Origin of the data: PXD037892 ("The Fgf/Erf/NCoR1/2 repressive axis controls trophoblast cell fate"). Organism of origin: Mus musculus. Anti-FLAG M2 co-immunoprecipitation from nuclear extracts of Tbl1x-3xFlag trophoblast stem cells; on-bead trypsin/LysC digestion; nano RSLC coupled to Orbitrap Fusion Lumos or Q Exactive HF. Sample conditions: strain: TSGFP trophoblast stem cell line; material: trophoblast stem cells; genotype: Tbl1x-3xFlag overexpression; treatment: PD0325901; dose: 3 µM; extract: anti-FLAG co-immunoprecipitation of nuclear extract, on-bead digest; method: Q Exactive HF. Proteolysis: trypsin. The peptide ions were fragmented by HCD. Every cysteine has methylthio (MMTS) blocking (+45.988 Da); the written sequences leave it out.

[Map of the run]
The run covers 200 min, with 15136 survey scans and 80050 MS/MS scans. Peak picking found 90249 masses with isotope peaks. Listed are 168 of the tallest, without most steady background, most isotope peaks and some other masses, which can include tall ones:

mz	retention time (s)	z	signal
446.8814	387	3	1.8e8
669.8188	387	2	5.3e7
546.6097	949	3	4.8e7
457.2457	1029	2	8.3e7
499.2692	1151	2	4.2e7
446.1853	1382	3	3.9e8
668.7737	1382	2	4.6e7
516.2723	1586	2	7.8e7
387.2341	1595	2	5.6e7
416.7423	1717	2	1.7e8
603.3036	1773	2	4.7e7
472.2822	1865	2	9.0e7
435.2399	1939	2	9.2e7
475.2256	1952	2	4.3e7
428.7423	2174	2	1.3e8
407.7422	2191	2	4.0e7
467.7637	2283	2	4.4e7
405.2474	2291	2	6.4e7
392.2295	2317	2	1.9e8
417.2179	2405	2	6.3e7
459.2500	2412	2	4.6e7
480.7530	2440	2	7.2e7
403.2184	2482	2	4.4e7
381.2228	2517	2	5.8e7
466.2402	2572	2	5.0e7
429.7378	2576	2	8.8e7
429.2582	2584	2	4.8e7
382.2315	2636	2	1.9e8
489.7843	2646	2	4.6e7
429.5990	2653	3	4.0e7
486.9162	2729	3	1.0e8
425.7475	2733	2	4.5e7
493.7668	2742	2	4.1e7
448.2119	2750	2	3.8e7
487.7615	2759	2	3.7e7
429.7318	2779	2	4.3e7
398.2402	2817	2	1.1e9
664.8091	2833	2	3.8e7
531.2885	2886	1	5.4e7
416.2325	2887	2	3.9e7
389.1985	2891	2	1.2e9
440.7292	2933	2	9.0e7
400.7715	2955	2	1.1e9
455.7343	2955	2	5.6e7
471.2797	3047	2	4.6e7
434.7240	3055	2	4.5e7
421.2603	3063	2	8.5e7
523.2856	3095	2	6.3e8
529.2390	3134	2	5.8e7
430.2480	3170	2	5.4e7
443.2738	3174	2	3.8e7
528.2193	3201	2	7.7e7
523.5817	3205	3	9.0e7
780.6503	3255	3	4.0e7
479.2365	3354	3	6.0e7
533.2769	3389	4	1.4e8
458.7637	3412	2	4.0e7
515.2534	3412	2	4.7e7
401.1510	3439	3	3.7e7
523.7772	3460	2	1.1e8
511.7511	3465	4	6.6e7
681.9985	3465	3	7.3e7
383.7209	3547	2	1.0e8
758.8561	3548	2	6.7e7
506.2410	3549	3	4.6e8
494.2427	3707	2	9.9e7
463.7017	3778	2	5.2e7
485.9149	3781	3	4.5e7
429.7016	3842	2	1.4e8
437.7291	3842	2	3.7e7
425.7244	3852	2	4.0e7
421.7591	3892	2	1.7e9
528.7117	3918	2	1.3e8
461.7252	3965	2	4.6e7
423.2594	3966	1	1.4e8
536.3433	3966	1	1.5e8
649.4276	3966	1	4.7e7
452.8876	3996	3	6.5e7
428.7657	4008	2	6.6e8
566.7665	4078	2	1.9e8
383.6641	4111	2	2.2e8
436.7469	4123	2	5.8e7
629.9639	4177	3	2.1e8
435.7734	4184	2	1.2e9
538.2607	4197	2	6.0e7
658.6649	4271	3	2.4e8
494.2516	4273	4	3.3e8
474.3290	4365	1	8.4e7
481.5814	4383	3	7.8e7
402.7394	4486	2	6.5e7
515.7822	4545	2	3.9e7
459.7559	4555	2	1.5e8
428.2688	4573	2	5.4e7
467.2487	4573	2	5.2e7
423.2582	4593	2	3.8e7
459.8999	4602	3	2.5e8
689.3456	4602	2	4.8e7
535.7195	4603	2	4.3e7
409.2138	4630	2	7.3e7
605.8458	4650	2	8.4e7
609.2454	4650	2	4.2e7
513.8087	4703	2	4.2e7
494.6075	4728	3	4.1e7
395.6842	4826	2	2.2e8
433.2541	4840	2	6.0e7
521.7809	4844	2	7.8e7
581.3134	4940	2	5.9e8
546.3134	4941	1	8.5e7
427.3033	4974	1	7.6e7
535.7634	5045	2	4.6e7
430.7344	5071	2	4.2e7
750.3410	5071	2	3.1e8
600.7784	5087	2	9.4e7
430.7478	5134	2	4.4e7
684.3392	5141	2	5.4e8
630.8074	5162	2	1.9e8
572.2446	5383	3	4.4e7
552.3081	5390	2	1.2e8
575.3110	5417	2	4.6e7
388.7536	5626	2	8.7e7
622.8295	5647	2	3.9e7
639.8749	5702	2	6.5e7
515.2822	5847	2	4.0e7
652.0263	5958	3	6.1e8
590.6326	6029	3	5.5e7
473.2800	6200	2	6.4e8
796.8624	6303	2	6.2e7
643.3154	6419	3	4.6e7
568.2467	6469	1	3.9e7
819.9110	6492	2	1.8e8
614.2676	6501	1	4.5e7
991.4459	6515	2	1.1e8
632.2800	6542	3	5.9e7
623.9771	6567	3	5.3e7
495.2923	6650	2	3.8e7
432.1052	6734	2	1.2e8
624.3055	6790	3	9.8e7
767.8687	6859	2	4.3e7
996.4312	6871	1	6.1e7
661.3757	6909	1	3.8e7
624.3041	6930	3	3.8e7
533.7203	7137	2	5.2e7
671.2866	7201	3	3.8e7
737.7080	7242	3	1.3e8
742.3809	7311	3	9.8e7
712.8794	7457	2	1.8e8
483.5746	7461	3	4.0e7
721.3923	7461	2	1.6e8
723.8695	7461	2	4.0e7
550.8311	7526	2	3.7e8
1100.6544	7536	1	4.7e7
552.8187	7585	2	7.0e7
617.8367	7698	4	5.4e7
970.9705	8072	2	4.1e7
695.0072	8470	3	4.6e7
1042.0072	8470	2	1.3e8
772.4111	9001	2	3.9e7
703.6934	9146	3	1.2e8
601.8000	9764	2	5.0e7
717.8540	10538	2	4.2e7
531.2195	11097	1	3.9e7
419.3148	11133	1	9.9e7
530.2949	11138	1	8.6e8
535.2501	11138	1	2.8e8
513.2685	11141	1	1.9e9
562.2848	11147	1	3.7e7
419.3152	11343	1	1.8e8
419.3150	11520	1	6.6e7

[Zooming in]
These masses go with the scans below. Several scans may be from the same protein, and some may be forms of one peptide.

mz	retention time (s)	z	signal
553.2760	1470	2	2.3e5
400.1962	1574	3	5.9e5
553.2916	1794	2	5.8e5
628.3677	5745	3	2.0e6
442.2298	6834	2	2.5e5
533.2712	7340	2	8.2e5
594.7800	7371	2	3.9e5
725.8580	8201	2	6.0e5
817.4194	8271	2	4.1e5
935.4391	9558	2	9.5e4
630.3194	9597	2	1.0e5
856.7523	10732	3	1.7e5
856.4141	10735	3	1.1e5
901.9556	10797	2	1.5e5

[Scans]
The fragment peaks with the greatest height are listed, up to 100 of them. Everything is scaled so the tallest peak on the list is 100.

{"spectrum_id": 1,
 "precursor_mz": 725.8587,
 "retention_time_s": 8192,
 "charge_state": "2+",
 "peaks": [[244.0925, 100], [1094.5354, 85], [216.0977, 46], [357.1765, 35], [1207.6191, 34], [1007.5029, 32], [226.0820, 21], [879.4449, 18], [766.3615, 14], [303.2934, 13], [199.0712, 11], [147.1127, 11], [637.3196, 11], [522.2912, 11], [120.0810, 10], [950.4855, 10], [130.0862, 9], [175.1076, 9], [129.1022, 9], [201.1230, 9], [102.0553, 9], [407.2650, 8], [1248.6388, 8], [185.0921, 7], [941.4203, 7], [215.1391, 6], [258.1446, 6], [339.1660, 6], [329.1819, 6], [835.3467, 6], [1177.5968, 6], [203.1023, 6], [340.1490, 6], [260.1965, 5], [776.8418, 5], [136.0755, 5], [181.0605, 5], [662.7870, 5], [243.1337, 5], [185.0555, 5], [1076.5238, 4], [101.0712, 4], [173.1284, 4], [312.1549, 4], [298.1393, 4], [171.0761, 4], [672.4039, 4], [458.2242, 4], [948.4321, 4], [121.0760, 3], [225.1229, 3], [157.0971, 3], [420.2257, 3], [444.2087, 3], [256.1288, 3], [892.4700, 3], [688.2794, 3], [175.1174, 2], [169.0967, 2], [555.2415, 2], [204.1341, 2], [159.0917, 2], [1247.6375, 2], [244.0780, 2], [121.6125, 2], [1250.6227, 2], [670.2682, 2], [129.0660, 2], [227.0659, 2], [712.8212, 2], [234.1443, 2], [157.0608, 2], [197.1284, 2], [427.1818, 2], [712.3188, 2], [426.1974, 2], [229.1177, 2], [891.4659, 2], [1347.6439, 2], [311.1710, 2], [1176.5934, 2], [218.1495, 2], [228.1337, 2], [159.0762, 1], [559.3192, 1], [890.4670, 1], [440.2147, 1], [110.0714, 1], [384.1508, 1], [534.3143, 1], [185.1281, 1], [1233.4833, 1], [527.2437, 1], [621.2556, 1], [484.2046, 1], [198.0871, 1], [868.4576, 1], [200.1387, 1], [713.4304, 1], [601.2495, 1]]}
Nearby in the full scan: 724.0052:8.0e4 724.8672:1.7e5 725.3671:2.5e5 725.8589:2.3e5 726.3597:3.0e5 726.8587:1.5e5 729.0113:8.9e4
Labelled peaks:
147.1127	y1 +K
260.1965	y2 +L
407.2650	y3 +F
522.2912	y4 +D
637.3196	y5 +D
766.3615	y6 +E
879.4449	y7 +L
950.4855	y8 +A
1007.5029	y9 +G
1094.5354	y10 +S
1207.6191	y11 +I
244.0925	b2 +NE
357.1765	b3 +I
444.2087	b4 +S
129.1022	y1-H2O
130.0862	y1-NH3
1076.5238	y10-H2O
226.0820	b2-H2O
227.0659	b2-NH3
339.1660	b3-H2O
340.1490	b3-NH3
426.1974	b4-H2O
427.1818	b4-NH3
484.2046	b5-NH3
555.2415	b6-NH3
216.0977	a2
329.1819	a3
101.0712	internal GA-CO
129.0660	internal GA
173.1284	internal IS-CO
185.1281	internal AL
201.1230	internal IS
215.1391	internal EI-CO
225.1229	internal EI-H2O
243.1337	internal EI
258.1446	internal ISG
102.0553	imm(E)
120.0810	imm(F)
ID: NEISGALEDDFLK, 99%
From: NKAP domain containing 1 (Nkapd1, E9PUQ3)

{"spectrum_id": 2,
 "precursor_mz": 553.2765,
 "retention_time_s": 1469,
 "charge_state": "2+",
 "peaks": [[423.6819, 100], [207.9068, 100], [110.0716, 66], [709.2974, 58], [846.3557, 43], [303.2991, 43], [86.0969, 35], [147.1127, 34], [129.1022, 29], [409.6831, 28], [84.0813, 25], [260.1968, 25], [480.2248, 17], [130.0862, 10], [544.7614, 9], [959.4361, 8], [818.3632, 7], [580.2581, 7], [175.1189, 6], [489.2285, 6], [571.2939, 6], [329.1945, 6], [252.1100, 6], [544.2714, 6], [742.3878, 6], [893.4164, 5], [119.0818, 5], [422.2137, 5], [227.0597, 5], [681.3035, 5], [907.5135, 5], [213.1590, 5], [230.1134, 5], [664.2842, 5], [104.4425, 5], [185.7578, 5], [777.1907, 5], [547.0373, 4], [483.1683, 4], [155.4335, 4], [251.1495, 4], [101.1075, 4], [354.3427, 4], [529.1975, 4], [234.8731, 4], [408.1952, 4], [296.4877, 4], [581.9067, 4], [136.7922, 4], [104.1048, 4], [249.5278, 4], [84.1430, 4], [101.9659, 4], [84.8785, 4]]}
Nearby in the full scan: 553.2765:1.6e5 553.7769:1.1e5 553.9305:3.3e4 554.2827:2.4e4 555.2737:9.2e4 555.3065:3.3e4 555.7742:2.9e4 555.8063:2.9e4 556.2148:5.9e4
Labelled peaks: no assignments
ID: unidentified

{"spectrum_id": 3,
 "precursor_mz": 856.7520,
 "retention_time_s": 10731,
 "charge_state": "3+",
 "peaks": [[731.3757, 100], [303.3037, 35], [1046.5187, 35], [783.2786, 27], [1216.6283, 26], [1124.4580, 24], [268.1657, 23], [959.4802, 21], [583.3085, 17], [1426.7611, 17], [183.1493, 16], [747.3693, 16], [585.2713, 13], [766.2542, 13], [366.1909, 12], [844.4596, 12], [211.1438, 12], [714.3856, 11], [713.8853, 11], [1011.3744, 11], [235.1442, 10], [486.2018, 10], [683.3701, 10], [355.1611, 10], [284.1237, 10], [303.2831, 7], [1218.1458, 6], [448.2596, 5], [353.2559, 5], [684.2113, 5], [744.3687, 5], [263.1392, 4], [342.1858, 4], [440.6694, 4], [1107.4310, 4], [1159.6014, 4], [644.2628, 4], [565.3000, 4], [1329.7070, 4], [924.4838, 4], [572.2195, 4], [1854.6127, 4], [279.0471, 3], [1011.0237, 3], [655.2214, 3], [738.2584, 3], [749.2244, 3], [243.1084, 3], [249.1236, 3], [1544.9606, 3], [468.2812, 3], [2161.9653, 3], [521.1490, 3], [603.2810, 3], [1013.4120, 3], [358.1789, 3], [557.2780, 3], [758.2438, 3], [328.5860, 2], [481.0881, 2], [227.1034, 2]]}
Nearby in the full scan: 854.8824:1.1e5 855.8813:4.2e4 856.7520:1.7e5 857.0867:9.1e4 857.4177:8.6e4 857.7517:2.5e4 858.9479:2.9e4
Labelled peaks:
448.2596	y4
731.3757	y7 +PGE
366.1909	y7^2+
844.4596	y8 +I
959.4802	y9 +D
1046.5187	y10 +S
1159.6014	y11 +L
1216.6283	y12 +G
1329.7070	y13 +I
1426.7611	y14 +P
713.8853	y14^2+
263.1392	b2 +VY
655.2214	b5 +CEN
783.2786	b6 +Q
766.2542	b6-NH3
235.1442	a2
183.1493	internal LP-CO
211.1438	internal LP
243.1084	internal NQ
268.1657	internal PIG
279.0471	internal CE
284.1237	internal PGE
355.1611	internal PGEA
358.1789	internal PM(+15.99)L
468.2812	internal PIGLS
486.2018	internal PGEAM
521.1490	internal CENQ
583.3085	internal PIGLSD
585.2713	internal PGEAMV
714.3856	y14^2+ isotope
ID: VYCENQPM(+15.99)LPIGLSDIPGEAMVK picked at isotope +2, 70%; alternatively VYCENQPMLP(+15.99)IGLSDIPGEAMVK picked at isotope +2, 20%
From: Casein kinase II subunit beta (Csnk2b, P67871)

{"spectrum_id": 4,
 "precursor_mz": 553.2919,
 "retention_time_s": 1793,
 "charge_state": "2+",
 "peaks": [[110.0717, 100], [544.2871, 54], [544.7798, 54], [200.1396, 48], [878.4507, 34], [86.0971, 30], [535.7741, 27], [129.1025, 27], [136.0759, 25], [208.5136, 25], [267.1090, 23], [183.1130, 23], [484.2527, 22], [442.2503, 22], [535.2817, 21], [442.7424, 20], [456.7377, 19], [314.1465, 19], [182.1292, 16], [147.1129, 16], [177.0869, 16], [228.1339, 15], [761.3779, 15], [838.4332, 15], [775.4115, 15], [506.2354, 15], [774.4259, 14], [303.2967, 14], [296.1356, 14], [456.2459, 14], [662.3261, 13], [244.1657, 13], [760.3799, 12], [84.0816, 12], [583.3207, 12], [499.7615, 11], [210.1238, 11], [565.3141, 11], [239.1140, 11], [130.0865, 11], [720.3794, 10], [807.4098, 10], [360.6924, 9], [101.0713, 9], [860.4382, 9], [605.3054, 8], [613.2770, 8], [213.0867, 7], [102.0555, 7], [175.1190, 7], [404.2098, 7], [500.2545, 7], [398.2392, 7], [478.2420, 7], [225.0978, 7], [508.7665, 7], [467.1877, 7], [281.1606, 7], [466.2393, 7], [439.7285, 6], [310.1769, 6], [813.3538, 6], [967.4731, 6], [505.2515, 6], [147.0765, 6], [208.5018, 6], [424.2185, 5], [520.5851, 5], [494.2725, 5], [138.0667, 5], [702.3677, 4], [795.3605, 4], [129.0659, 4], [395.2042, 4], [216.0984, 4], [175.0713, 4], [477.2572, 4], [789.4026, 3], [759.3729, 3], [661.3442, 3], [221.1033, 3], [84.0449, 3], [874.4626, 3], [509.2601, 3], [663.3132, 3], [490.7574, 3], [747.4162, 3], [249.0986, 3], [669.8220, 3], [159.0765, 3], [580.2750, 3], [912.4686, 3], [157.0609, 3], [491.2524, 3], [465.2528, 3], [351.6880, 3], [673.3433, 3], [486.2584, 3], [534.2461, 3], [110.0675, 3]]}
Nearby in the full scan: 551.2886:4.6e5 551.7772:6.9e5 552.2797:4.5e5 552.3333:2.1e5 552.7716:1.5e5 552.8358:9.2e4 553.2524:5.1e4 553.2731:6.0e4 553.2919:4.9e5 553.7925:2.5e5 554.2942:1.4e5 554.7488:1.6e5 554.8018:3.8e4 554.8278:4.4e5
Labelled peaks:
177.0869	y2 +SA
314.1465	y3 +H
484.2527	y5 +GL
583.3207	y6 +V
720.3794	y7 +H
360.6924	y7^2+
807.4098	y8 +S
404.2098	y8^2+
878.4507	y9 +A
439.7285	y9^2+
228.1339	b2 +QV
465.2528	b9^2+
508.7665	b10^2+ +S
159.0765	y2-H2O
296.1356	y3-H2O
466.2393	y5-H2O
565.3141	y6-H2O
702.3677	y7-H2O
351.6880	y7-H2O^2+
789.4026	y8-H2O
395.2042	y8-H2O^2+
860.4382	y9-H2O
210.1238	b2-H2O
281.1606	b3-H2O
505.2515	b5-H2O
506.2354	b5-NH3
605.3054	b6-NH3
661.3442	b7-H2O
662.3261	b7-NH3
774.4259	b8-H2O
775.4115	b8-NH3
912.4686	b9-NH3
456.2459	b9-H2O^2+
456.7377	b9-NH3^2+
499.7615	b10-H2O^2+
500.2545	b10-NH3^2+
101.0713	a1
200.1396	a2
544.2871	precursor-H2O^2+
544.7798	precursor-NH3^2+
225.0978	internal SH
84.0449	imm(Q-NH3)
86.0971	imm(L/I)
110.0717	imm(H)
ID: QVASHVGLHSA, 99%
From: Pre-mRNA-processing factor 19 (Prpf19, Q99KP6)

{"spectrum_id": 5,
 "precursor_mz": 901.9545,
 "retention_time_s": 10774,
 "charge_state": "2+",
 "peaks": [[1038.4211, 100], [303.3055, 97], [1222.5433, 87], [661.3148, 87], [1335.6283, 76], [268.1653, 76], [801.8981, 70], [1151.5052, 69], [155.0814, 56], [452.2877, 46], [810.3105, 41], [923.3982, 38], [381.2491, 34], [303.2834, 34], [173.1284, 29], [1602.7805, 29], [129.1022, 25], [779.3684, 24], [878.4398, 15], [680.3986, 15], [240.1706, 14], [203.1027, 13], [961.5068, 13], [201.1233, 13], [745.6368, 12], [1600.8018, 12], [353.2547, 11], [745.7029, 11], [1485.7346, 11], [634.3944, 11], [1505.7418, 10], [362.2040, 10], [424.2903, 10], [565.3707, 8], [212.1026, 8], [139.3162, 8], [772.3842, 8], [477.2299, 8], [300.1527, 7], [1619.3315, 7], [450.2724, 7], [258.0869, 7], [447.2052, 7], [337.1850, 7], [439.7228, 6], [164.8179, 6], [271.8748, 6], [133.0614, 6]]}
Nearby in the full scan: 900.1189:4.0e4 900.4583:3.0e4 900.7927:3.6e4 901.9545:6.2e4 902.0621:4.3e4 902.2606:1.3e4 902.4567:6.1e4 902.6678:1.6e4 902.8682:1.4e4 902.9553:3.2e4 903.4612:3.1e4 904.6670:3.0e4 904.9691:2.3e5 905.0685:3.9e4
Labelled peaks:
362.2040	y3 +TNK
477.2299	y4 +D
661.3148	y6 +PS
810.3105	y7 +C
923.3982	y8 +L
1038.4211	y9 +D
1151.5052	y10 +L
1222.5433	y11 +A
1335.6283	y12 +L
1505.7418	y14 +GI
1602.7805	y15 +P
801.8981	y15^2+
201.1233	b2 +SI
129.1022	y1-H2O
337.1850	b4-H2O
450.2724	b5-H2O
634.3944	b7-H2O
173.1284	a2
155.0814	internal PG
268.1653	internal IPG
300.1527	internal ALD
381.2491	internal IPGI
452.2877	internal PGILA
565.3707	internal PGILAL
ID: SIPGILALDLCPSDTNK, 99%
From: Pre-mRNA-processing factor 19 (Prpf19, Q99KP6)

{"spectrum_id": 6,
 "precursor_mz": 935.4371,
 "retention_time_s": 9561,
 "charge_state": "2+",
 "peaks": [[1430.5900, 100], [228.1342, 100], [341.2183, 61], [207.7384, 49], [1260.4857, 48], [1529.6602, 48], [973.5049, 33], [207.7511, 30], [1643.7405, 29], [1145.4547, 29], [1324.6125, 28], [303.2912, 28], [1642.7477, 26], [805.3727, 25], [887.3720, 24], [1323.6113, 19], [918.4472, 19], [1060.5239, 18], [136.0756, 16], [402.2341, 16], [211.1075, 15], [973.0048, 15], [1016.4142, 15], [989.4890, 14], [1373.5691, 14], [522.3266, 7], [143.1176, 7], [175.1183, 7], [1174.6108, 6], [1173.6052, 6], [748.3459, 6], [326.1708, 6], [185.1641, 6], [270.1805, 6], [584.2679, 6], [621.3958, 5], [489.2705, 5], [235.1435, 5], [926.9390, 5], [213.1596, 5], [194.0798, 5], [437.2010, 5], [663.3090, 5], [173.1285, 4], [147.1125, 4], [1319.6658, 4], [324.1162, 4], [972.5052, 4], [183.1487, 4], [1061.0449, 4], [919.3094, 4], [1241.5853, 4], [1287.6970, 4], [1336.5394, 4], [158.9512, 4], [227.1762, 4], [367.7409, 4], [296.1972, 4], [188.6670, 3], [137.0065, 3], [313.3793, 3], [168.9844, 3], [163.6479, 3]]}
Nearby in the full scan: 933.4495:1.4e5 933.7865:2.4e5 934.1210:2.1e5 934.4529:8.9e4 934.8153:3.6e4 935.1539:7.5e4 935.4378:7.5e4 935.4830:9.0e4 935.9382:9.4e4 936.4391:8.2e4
Labelled peaks:
175.1183	y1 +R
324.1162	y2 +C
437.2010	y3 +I
584.2679	y4 +F
887.3720	y7 +SSE
1016.4142	y8 +E
1145.4547	y9 +E
1260.4857	y10 +D
1373.5691	y11 +L
1430.5900	y12 +G
1529.6602	y13 +V
1642.7477	y14 +L
228.1342	b2 +VQ
341.2183	b3 +L
211.1075	b2-NH3
185.1641	internal LV-CO
213.1596	internal LV
270.1805	internal LVG
1643.7405	y14 isotope
ID: VQLVGLDEESSEFICR, 99%
From: DDB1- and CUL4-associated factor 7 (Dcaf7, P61963)

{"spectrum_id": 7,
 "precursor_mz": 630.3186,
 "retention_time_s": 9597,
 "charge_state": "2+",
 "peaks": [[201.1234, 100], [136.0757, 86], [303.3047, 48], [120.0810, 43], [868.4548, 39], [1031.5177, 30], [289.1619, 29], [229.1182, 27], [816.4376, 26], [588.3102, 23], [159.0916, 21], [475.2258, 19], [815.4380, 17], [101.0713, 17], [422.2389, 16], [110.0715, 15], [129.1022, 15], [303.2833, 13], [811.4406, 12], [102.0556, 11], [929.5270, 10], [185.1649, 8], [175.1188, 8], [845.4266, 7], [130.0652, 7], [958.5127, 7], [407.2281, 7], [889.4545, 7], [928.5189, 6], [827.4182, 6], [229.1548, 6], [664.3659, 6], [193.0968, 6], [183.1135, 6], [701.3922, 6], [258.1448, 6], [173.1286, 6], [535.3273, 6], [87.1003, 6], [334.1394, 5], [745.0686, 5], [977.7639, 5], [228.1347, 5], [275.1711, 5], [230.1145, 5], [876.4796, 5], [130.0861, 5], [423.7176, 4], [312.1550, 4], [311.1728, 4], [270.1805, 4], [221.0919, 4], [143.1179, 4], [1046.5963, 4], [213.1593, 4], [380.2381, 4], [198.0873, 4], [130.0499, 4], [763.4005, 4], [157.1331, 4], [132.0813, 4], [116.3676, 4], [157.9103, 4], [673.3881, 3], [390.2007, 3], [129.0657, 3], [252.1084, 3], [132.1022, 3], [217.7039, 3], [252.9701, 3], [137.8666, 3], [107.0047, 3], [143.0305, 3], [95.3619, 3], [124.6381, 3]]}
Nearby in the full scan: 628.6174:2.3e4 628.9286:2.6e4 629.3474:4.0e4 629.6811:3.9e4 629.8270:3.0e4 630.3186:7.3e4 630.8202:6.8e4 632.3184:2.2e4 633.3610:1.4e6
Labelled peaks:
275.1711	y2 +QK
422.2389	y3 +F
535.3273	y4 +I
664.3659	y5 +E
811.4406	y6 +F
868.4548	y7 +G
1031.5177	y8 +Y
229.1182	b2 +DI
129.1022	y1-H2O
130.0861	y1-NH3
258.1448	y2-NH3
201.1234	a2
193.0968	internal YG-CO
221.0919	internal YG
334.1394	internal GFE
390.2007	internal FEI
101.0713	imm(Q)
102.0556	imm(E)
120.0810	imm(F)
136.0757	imm(Y)
ID: DIYGFEIFQK, 99%
From: Unconventional myosin-Ie (Myo1e, E9Q634) (or a close relative)

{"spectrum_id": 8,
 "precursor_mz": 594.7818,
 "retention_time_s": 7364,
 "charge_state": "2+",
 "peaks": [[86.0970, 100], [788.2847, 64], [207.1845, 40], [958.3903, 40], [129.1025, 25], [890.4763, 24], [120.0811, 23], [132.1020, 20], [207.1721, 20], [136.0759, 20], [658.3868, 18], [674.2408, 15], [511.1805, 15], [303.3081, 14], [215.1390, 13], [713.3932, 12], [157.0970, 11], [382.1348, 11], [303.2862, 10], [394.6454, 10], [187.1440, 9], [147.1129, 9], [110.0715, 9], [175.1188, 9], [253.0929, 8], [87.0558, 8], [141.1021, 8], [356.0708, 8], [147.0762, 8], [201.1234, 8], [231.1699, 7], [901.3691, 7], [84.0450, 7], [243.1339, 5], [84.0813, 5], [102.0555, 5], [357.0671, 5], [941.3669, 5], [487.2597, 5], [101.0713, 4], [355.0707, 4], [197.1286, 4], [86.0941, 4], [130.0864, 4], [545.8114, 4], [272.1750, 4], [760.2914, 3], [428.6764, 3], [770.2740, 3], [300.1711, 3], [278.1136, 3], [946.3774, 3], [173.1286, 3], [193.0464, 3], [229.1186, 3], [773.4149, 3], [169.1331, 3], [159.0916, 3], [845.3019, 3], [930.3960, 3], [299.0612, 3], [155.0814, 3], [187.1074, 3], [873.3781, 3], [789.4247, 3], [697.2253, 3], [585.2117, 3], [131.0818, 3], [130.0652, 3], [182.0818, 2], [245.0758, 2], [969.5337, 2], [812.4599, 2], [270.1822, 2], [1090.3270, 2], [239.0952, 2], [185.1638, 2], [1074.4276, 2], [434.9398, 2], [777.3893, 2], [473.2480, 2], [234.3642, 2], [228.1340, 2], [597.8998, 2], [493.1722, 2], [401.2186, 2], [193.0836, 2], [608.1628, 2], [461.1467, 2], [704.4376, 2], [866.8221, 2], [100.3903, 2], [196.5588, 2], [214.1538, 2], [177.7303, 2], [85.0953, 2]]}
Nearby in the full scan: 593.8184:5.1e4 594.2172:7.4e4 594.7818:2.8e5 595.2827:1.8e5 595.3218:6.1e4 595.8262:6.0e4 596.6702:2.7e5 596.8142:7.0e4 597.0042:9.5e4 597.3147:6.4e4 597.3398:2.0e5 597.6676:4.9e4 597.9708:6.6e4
Labelled peaks:
132.1020	y1 +L
231.1699	y2 +V
253.0929	b2 +DH
382.1348	b3 +E
511.1805	b4 +E
674.2408	b5 +Y
788.2847	b6 +N
394.6454	b6^2+
901.3691	b7 +I
958.3903	b8 +G
270.1822	y3-H2O
493.1722	b4-H2O
770.2740	b6-H2O
941.3669	b8-NH3
760.2914	a6
873.3781	a7
930.3960	a8
129.1025	internal GV-CO
157.0970	internal GV
228.1340	internal NI
278.1136	internal YN
84.0450	imm(E-H2O)
86.0970	imm(L/I)
87.0558	imm(N)
102.0555	imm(E)
110.0715	imm(H)
136.0759	imm(Y)
ID: DHEEYNIGVL, 99%
From: Unconventional myosin-Ie (Myo1e, E9Q634)

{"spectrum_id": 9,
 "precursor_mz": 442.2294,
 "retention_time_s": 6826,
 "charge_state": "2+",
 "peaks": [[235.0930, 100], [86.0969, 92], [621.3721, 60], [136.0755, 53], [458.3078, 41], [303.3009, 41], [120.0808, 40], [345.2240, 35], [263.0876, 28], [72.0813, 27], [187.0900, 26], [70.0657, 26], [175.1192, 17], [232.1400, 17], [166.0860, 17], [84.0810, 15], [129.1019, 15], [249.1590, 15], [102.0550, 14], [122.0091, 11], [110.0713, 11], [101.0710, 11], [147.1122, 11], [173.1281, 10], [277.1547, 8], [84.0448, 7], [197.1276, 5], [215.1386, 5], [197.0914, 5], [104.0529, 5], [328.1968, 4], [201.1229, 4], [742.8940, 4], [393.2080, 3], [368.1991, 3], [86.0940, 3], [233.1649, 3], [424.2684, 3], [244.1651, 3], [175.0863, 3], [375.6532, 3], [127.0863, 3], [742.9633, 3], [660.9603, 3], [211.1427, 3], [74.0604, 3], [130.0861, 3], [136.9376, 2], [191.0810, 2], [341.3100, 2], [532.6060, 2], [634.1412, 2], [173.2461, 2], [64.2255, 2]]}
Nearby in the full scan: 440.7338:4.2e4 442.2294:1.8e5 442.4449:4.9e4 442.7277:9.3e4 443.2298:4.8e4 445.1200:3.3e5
Labelled peaks:
175.1192	y1 +R
232.1400	y2 +G
345.2240	y3 +I
458.3078	y4 +L
621.3721	y5 +Y
263.0876	b2 +CL
328.1968	y3-NH3
122.0091	a1
235.0930	a2
249.1590	internal LY-CO
277.1547	internal LY
86.0969	imm(L/I)
136.0755	imm(Y)
ID: CLYLIGR, 98%
From: Unconventional myosin-Ie (Myo1e, E9Q634)

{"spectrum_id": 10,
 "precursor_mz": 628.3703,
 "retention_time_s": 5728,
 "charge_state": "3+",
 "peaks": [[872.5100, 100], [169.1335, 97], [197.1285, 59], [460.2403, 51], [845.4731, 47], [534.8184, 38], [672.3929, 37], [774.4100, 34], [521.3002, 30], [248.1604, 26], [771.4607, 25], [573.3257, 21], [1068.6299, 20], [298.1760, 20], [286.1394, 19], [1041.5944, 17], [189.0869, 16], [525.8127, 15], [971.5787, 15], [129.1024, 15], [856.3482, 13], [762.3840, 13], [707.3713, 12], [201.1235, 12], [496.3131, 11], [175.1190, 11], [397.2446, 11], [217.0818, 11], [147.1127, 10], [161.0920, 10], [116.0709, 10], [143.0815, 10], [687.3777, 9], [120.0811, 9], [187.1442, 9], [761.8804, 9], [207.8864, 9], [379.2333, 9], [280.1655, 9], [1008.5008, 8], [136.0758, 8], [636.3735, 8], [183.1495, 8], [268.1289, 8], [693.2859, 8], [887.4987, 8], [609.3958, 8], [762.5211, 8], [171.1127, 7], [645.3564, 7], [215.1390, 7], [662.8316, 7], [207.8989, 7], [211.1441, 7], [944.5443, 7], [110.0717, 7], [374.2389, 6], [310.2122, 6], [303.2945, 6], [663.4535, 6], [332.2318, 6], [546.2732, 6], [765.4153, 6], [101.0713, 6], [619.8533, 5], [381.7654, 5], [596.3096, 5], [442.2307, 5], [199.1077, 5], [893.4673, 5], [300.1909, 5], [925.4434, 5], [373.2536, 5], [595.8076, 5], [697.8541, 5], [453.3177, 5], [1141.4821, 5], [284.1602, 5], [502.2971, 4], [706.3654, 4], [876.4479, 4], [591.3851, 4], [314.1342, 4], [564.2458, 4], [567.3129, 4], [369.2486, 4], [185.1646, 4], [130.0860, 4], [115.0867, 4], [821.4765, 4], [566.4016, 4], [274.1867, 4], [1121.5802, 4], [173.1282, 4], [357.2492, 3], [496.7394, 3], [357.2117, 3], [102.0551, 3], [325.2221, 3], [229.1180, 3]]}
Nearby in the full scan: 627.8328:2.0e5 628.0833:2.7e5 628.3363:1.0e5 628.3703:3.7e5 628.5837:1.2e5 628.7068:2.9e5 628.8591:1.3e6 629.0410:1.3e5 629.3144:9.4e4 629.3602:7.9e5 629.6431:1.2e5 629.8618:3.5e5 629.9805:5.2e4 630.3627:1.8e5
Labelled peaks:
147.1127	y1 +K
374.2389	y3 +NL
636.3735	y5 +YV
765.4153	y6 +E
893.4673	y7 +Q
1008.5008	y8 +D
1121.5802	y9 +L
129.1024	b2^2+ +KK
453.3177	b4 +PV
663.4535	b6 +PL
332.2318	b6^2+
762.5211	b7 +V
381.7654	b7^2+
130.0860	y1-NH3
357.2117	y3-NH3
876.4479	y7-NH3
373.2536	b7-NH3^2+
101.0713	imm(Q)
102.0551	imm(E)
136.0758	imm(Y)
ID: KKPVPLVLDQEYVNLK, 90%
From: Cyclin-L2 (Ccnl2, Q9JJA7)
Looks chimeric with: STPVTVVLPDTK/2 at m/z 628.86, with b2 189.0869, y2 248.1604, b3 286.1394, y4 460.2403, y5 573.3257, y6 672.3929, y7 771.4607, y8 872.5100, y9 971.5787, y10 1068.6299

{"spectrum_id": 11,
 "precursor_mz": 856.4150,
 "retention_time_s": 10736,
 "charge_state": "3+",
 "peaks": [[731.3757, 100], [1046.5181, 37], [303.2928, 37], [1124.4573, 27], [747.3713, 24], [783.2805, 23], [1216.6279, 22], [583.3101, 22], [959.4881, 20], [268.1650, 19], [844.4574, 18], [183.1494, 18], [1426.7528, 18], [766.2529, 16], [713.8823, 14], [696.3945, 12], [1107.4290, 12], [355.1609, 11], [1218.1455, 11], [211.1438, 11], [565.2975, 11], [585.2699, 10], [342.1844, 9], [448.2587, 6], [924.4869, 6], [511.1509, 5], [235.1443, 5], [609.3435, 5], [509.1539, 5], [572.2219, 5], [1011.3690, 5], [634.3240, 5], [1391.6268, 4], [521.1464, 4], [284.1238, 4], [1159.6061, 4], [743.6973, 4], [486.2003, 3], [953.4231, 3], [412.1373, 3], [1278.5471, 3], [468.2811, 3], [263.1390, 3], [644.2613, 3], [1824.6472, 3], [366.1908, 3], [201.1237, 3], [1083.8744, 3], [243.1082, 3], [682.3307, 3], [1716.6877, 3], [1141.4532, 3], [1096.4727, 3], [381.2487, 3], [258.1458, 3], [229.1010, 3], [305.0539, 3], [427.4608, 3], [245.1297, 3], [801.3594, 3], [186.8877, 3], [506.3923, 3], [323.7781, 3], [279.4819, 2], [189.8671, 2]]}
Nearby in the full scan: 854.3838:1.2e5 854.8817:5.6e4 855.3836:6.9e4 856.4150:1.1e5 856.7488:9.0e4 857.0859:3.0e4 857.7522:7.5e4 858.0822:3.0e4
Labelled peaks:
448.2587	y4
634.3240	y6 +GE
731.3757	y7 +P
366.1908	y7^2+
844.4574	y8 +I
959.4881	y9 +D
1046.5181	y10 +S
1159.6061	y11 +L
1216.6279	y12 +G
1426.7528	y14 +PI
713.8823	y14^2+
263.1390	b2 +VY
412.1373	b3 +C
783.2805	b6 +ENQ
245.1297	b2-H2O
766.2529	b6-NH3
235.1443	a2
183.1494	internal LP-CO
201.1237	internal LS
211.1438	internal LP
243.1082	internal NQ
258.1458	internal GLS
268.1650	internal PIG
284.1238	internal PGE
355.1609	internal PGEA
381.2487	internal LPIG
468.2811	internal PIGLS
486.2003	internal PGEAM
521.1464	internal CENQ
583.3101	internal PIGLSD
585.2699	internal PGEAMV
ID: VYCENQPM(+15.99)LPIGLSDIPGEAMVK picked at isotope +1, 70%; alternatively VYCENQPMLP(+15.99)IGLSDIPGEAMVK picked at isotope +1, 15%
From: Casein kinase II subunit beta (Csnk2b, P67871)

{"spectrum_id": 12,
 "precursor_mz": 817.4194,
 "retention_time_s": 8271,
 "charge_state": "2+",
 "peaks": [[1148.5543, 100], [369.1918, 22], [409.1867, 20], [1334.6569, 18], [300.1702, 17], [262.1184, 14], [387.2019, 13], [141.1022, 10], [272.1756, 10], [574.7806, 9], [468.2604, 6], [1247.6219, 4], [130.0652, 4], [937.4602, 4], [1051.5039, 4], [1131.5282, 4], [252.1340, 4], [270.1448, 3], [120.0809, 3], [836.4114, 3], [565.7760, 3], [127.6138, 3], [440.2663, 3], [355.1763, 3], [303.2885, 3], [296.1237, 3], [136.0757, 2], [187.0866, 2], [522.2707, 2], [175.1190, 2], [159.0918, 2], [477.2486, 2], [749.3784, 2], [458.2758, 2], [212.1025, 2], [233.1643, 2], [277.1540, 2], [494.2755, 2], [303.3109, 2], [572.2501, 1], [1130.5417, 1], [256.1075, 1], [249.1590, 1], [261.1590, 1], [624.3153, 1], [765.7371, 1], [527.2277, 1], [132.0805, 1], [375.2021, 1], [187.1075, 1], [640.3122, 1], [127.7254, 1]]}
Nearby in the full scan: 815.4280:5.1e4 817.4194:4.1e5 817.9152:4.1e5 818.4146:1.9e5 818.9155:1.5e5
Labelled peaks:
175.1190	y1 +R
749.3784	y6
836.4114	y7 +S
937.4602	y8 +T
1051.5039	y9 +N
1148.5543	y10 +P
574.7806	y10^2+
1247.6219	y11 +V
624.3153	y11^2+
1334.6569	y12 +S
300.1702	b2 +IW
387.2019	b3 +S
1130.5417	y10-H2O
1131.5282	y10-NH3
565.7760	y10-H2O^2+
369.1918	b3-H2O
468.2604	b4-H2O
272.1756	a2
187.1075	internal SV
212.1025	internal PN
159.0918	imm(W)
ID: IWSVPNTSCVQVVR, 90%
From: Pre-mRNA-processing factor 19 (Prpf19, Q99KP6)

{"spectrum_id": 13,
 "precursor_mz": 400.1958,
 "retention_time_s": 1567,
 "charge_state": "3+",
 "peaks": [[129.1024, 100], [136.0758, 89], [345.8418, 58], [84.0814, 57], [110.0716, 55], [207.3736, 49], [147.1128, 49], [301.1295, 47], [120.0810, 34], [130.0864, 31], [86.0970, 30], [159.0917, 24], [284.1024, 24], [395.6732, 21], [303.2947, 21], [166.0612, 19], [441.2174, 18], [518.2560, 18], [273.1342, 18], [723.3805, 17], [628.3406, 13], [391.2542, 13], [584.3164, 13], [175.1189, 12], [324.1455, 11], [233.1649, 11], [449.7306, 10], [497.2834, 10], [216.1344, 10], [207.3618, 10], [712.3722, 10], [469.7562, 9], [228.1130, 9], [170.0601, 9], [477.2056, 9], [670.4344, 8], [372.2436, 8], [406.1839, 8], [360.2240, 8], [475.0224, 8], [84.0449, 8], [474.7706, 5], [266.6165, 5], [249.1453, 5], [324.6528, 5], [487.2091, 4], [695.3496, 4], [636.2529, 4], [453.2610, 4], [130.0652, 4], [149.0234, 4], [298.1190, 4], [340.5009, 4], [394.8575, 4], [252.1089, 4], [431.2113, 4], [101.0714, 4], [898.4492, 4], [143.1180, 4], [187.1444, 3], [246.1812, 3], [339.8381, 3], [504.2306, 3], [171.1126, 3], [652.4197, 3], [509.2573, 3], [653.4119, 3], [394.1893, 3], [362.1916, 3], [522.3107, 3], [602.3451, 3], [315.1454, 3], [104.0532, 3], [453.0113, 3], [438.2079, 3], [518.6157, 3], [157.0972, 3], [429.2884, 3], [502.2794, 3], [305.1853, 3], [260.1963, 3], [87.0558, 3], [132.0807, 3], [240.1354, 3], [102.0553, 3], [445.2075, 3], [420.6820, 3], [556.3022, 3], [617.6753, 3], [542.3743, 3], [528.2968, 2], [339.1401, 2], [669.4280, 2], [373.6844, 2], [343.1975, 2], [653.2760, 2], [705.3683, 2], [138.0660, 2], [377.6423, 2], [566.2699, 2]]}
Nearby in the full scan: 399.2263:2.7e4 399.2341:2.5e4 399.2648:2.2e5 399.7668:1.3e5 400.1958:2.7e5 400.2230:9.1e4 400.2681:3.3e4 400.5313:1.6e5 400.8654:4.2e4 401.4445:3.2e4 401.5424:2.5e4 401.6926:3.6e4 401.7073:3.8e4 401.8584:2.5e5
Labelled peaks:
147.1128	y1 +K
246.1812	y2 +V
360.2240	y3 +N
497.2834	y4 +H
249.1453	y4^2+
584.3164	y5 +S
712.3722	y6 +Q
898.4492	y7 +W
449.7306	y7^2+
518.2560	y8^2+ +H
345.8418	y8^3+
301.1295	b2 +YH
487.2091	b3 +W
477.2056	b7^2+
129.1024	y1-H2O
130.0864	y1-NH3
343.1975	y3-NH3
695.3496	y6-NH3
441.2174	y7-NH3^2+
509.2573	y8-H2O^2+
273.1342	a2
394.1893	precursor-H2O^3+
339.1401	internal SHN
438.2079	internal SHNV
84.0449	imm(Q-NH3)
84.0814	imm(K-NH3)
87.0558	imm(N)
101.0714	imm(Q)
110.0716	imm(H)
136.0758	imm(Y)
159.0917	imm(W)
ID: YHWQSHNVK, 99%
From: Unconventional myosin-Ie (Myo1e, E9Q634)

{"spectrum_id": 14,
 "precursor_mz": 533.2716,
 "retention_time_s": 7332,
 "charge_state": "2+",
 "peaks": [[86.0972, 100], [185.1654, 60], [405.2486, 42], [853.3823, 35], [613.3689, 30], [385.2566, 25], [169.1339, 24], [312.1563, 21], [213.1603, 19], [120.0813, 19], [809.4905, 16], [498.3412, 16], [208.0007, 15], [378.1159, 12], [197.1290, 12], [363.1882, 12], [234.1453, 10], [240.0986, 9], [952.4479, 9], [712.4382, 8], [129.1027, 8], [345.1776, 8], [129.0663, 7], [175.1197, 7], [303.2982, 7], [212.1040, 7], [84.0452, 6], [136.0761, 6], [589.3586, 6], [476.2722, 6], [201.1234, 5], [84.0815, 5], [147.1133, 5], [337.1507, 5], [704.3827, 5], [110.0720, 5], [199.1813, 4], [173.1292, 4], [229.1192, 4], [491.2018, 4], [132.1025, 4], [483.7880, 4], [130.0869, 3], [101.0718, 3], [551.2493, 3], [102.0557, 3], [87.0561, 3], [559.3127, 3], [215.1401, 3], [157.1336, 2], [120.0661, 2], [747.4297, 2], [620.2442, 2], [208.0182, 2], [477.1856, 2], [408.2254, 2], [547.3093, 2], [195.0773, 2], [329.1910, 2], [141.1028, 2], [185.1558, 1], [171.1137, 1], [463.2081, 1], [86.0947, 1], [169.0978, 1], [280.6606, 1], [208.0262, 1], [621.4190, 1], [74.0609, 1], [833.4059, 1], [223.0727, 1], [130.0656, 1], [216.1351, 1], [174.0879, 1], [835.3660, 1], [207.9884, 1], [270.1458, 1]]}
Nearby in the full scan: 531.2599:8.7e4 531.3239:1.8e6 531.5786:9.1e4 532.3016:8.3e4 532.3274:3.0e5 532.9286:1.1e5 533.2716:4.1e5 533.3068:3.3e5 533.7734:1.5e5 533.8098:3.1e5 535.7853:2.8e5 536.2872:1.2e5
Labelled peaks:
147.1133	y1 +K
234.1453	y2 +S
363.1882	y3 +E
476.2722	y4 +I
589.3586	y5 +L
704.3827	y6 +D
853.3823	y7 +C
952.4479	y8 +V
213.1603	b2 +IV
477.1856	b4 +CD
129.1027	y1-H2O
130.0869	y1-NH3
216.1351	y2-H2O
345.1776	y3-H2O
835.3660	y7-H2O
185.1654	a2
201.1234	internal DL-CO
229.1192	internal DL
378.1159	internal CDL
491.2018	internal CDLI
84.0452	imm(E-H2O)
84.0815	imm(K-NH3)
86.0972	imm(L/I)
102.0557	imm(E)
ID: IVCDLIESK, 99%
From: Unconventional myosin-Ie (Myo1e, E9Q634)

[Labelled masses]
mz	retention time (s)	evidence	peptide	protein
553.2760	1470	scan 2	unknown	-
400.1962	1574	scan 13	YHWQSHNVK	Myo1e
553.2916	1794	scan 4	QVASHVGLHSA	Prpf19
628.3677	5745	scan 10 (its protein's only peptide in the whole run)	KKPVPLVLDQEYVNLK	Ccnl2 (rests on one peptide)
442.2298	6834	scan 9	CLYLIGR	Myo1e
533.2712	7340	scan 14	IVCDLIESK	Myo1e
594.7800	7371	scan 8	DHEEYNIGVL	Myo1e
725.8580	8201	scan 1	NEISGALEDDFLK	Nkapd1
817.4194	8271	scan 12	IWSVPNTSCVQVVR	Prpf19
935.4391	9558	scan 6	VQLVGLDEESSEFICR	Dcaf7
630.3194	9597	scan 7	DIYGFEIFQK	Myo1e (or a close relative)
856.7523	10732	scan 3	VYCENQPM(+15.99)LPIGLSDIPGEAMVK picked at isotope +2 (site uncertain)	Csnk2b
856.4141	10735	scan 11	VYCENQPM(+15.99)LPIGLSDIPGEAMVK picked at isotope +1 (site uncertain)	Csnk2b
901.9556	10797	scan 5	SIPGILALDLCPSDTNK	Prpf19

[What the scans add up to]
- Scans 4, 5 and 12: 3 peptides of Pre-mRNA-processing factor 19 (Prpf19, Q99KP6). These scans cover residues 209-236 and 290-303 of its 504 residues.
- Scans 7, 8, 9, 13 and 14: 5 peptides of Unconventional myosin-Ie (Myo1e, E9Q634). These scans cover residues 9-17, 378-397, 445-453 and 790-796 of its 1107 residues. 1 of the peptides could also come from a close relative.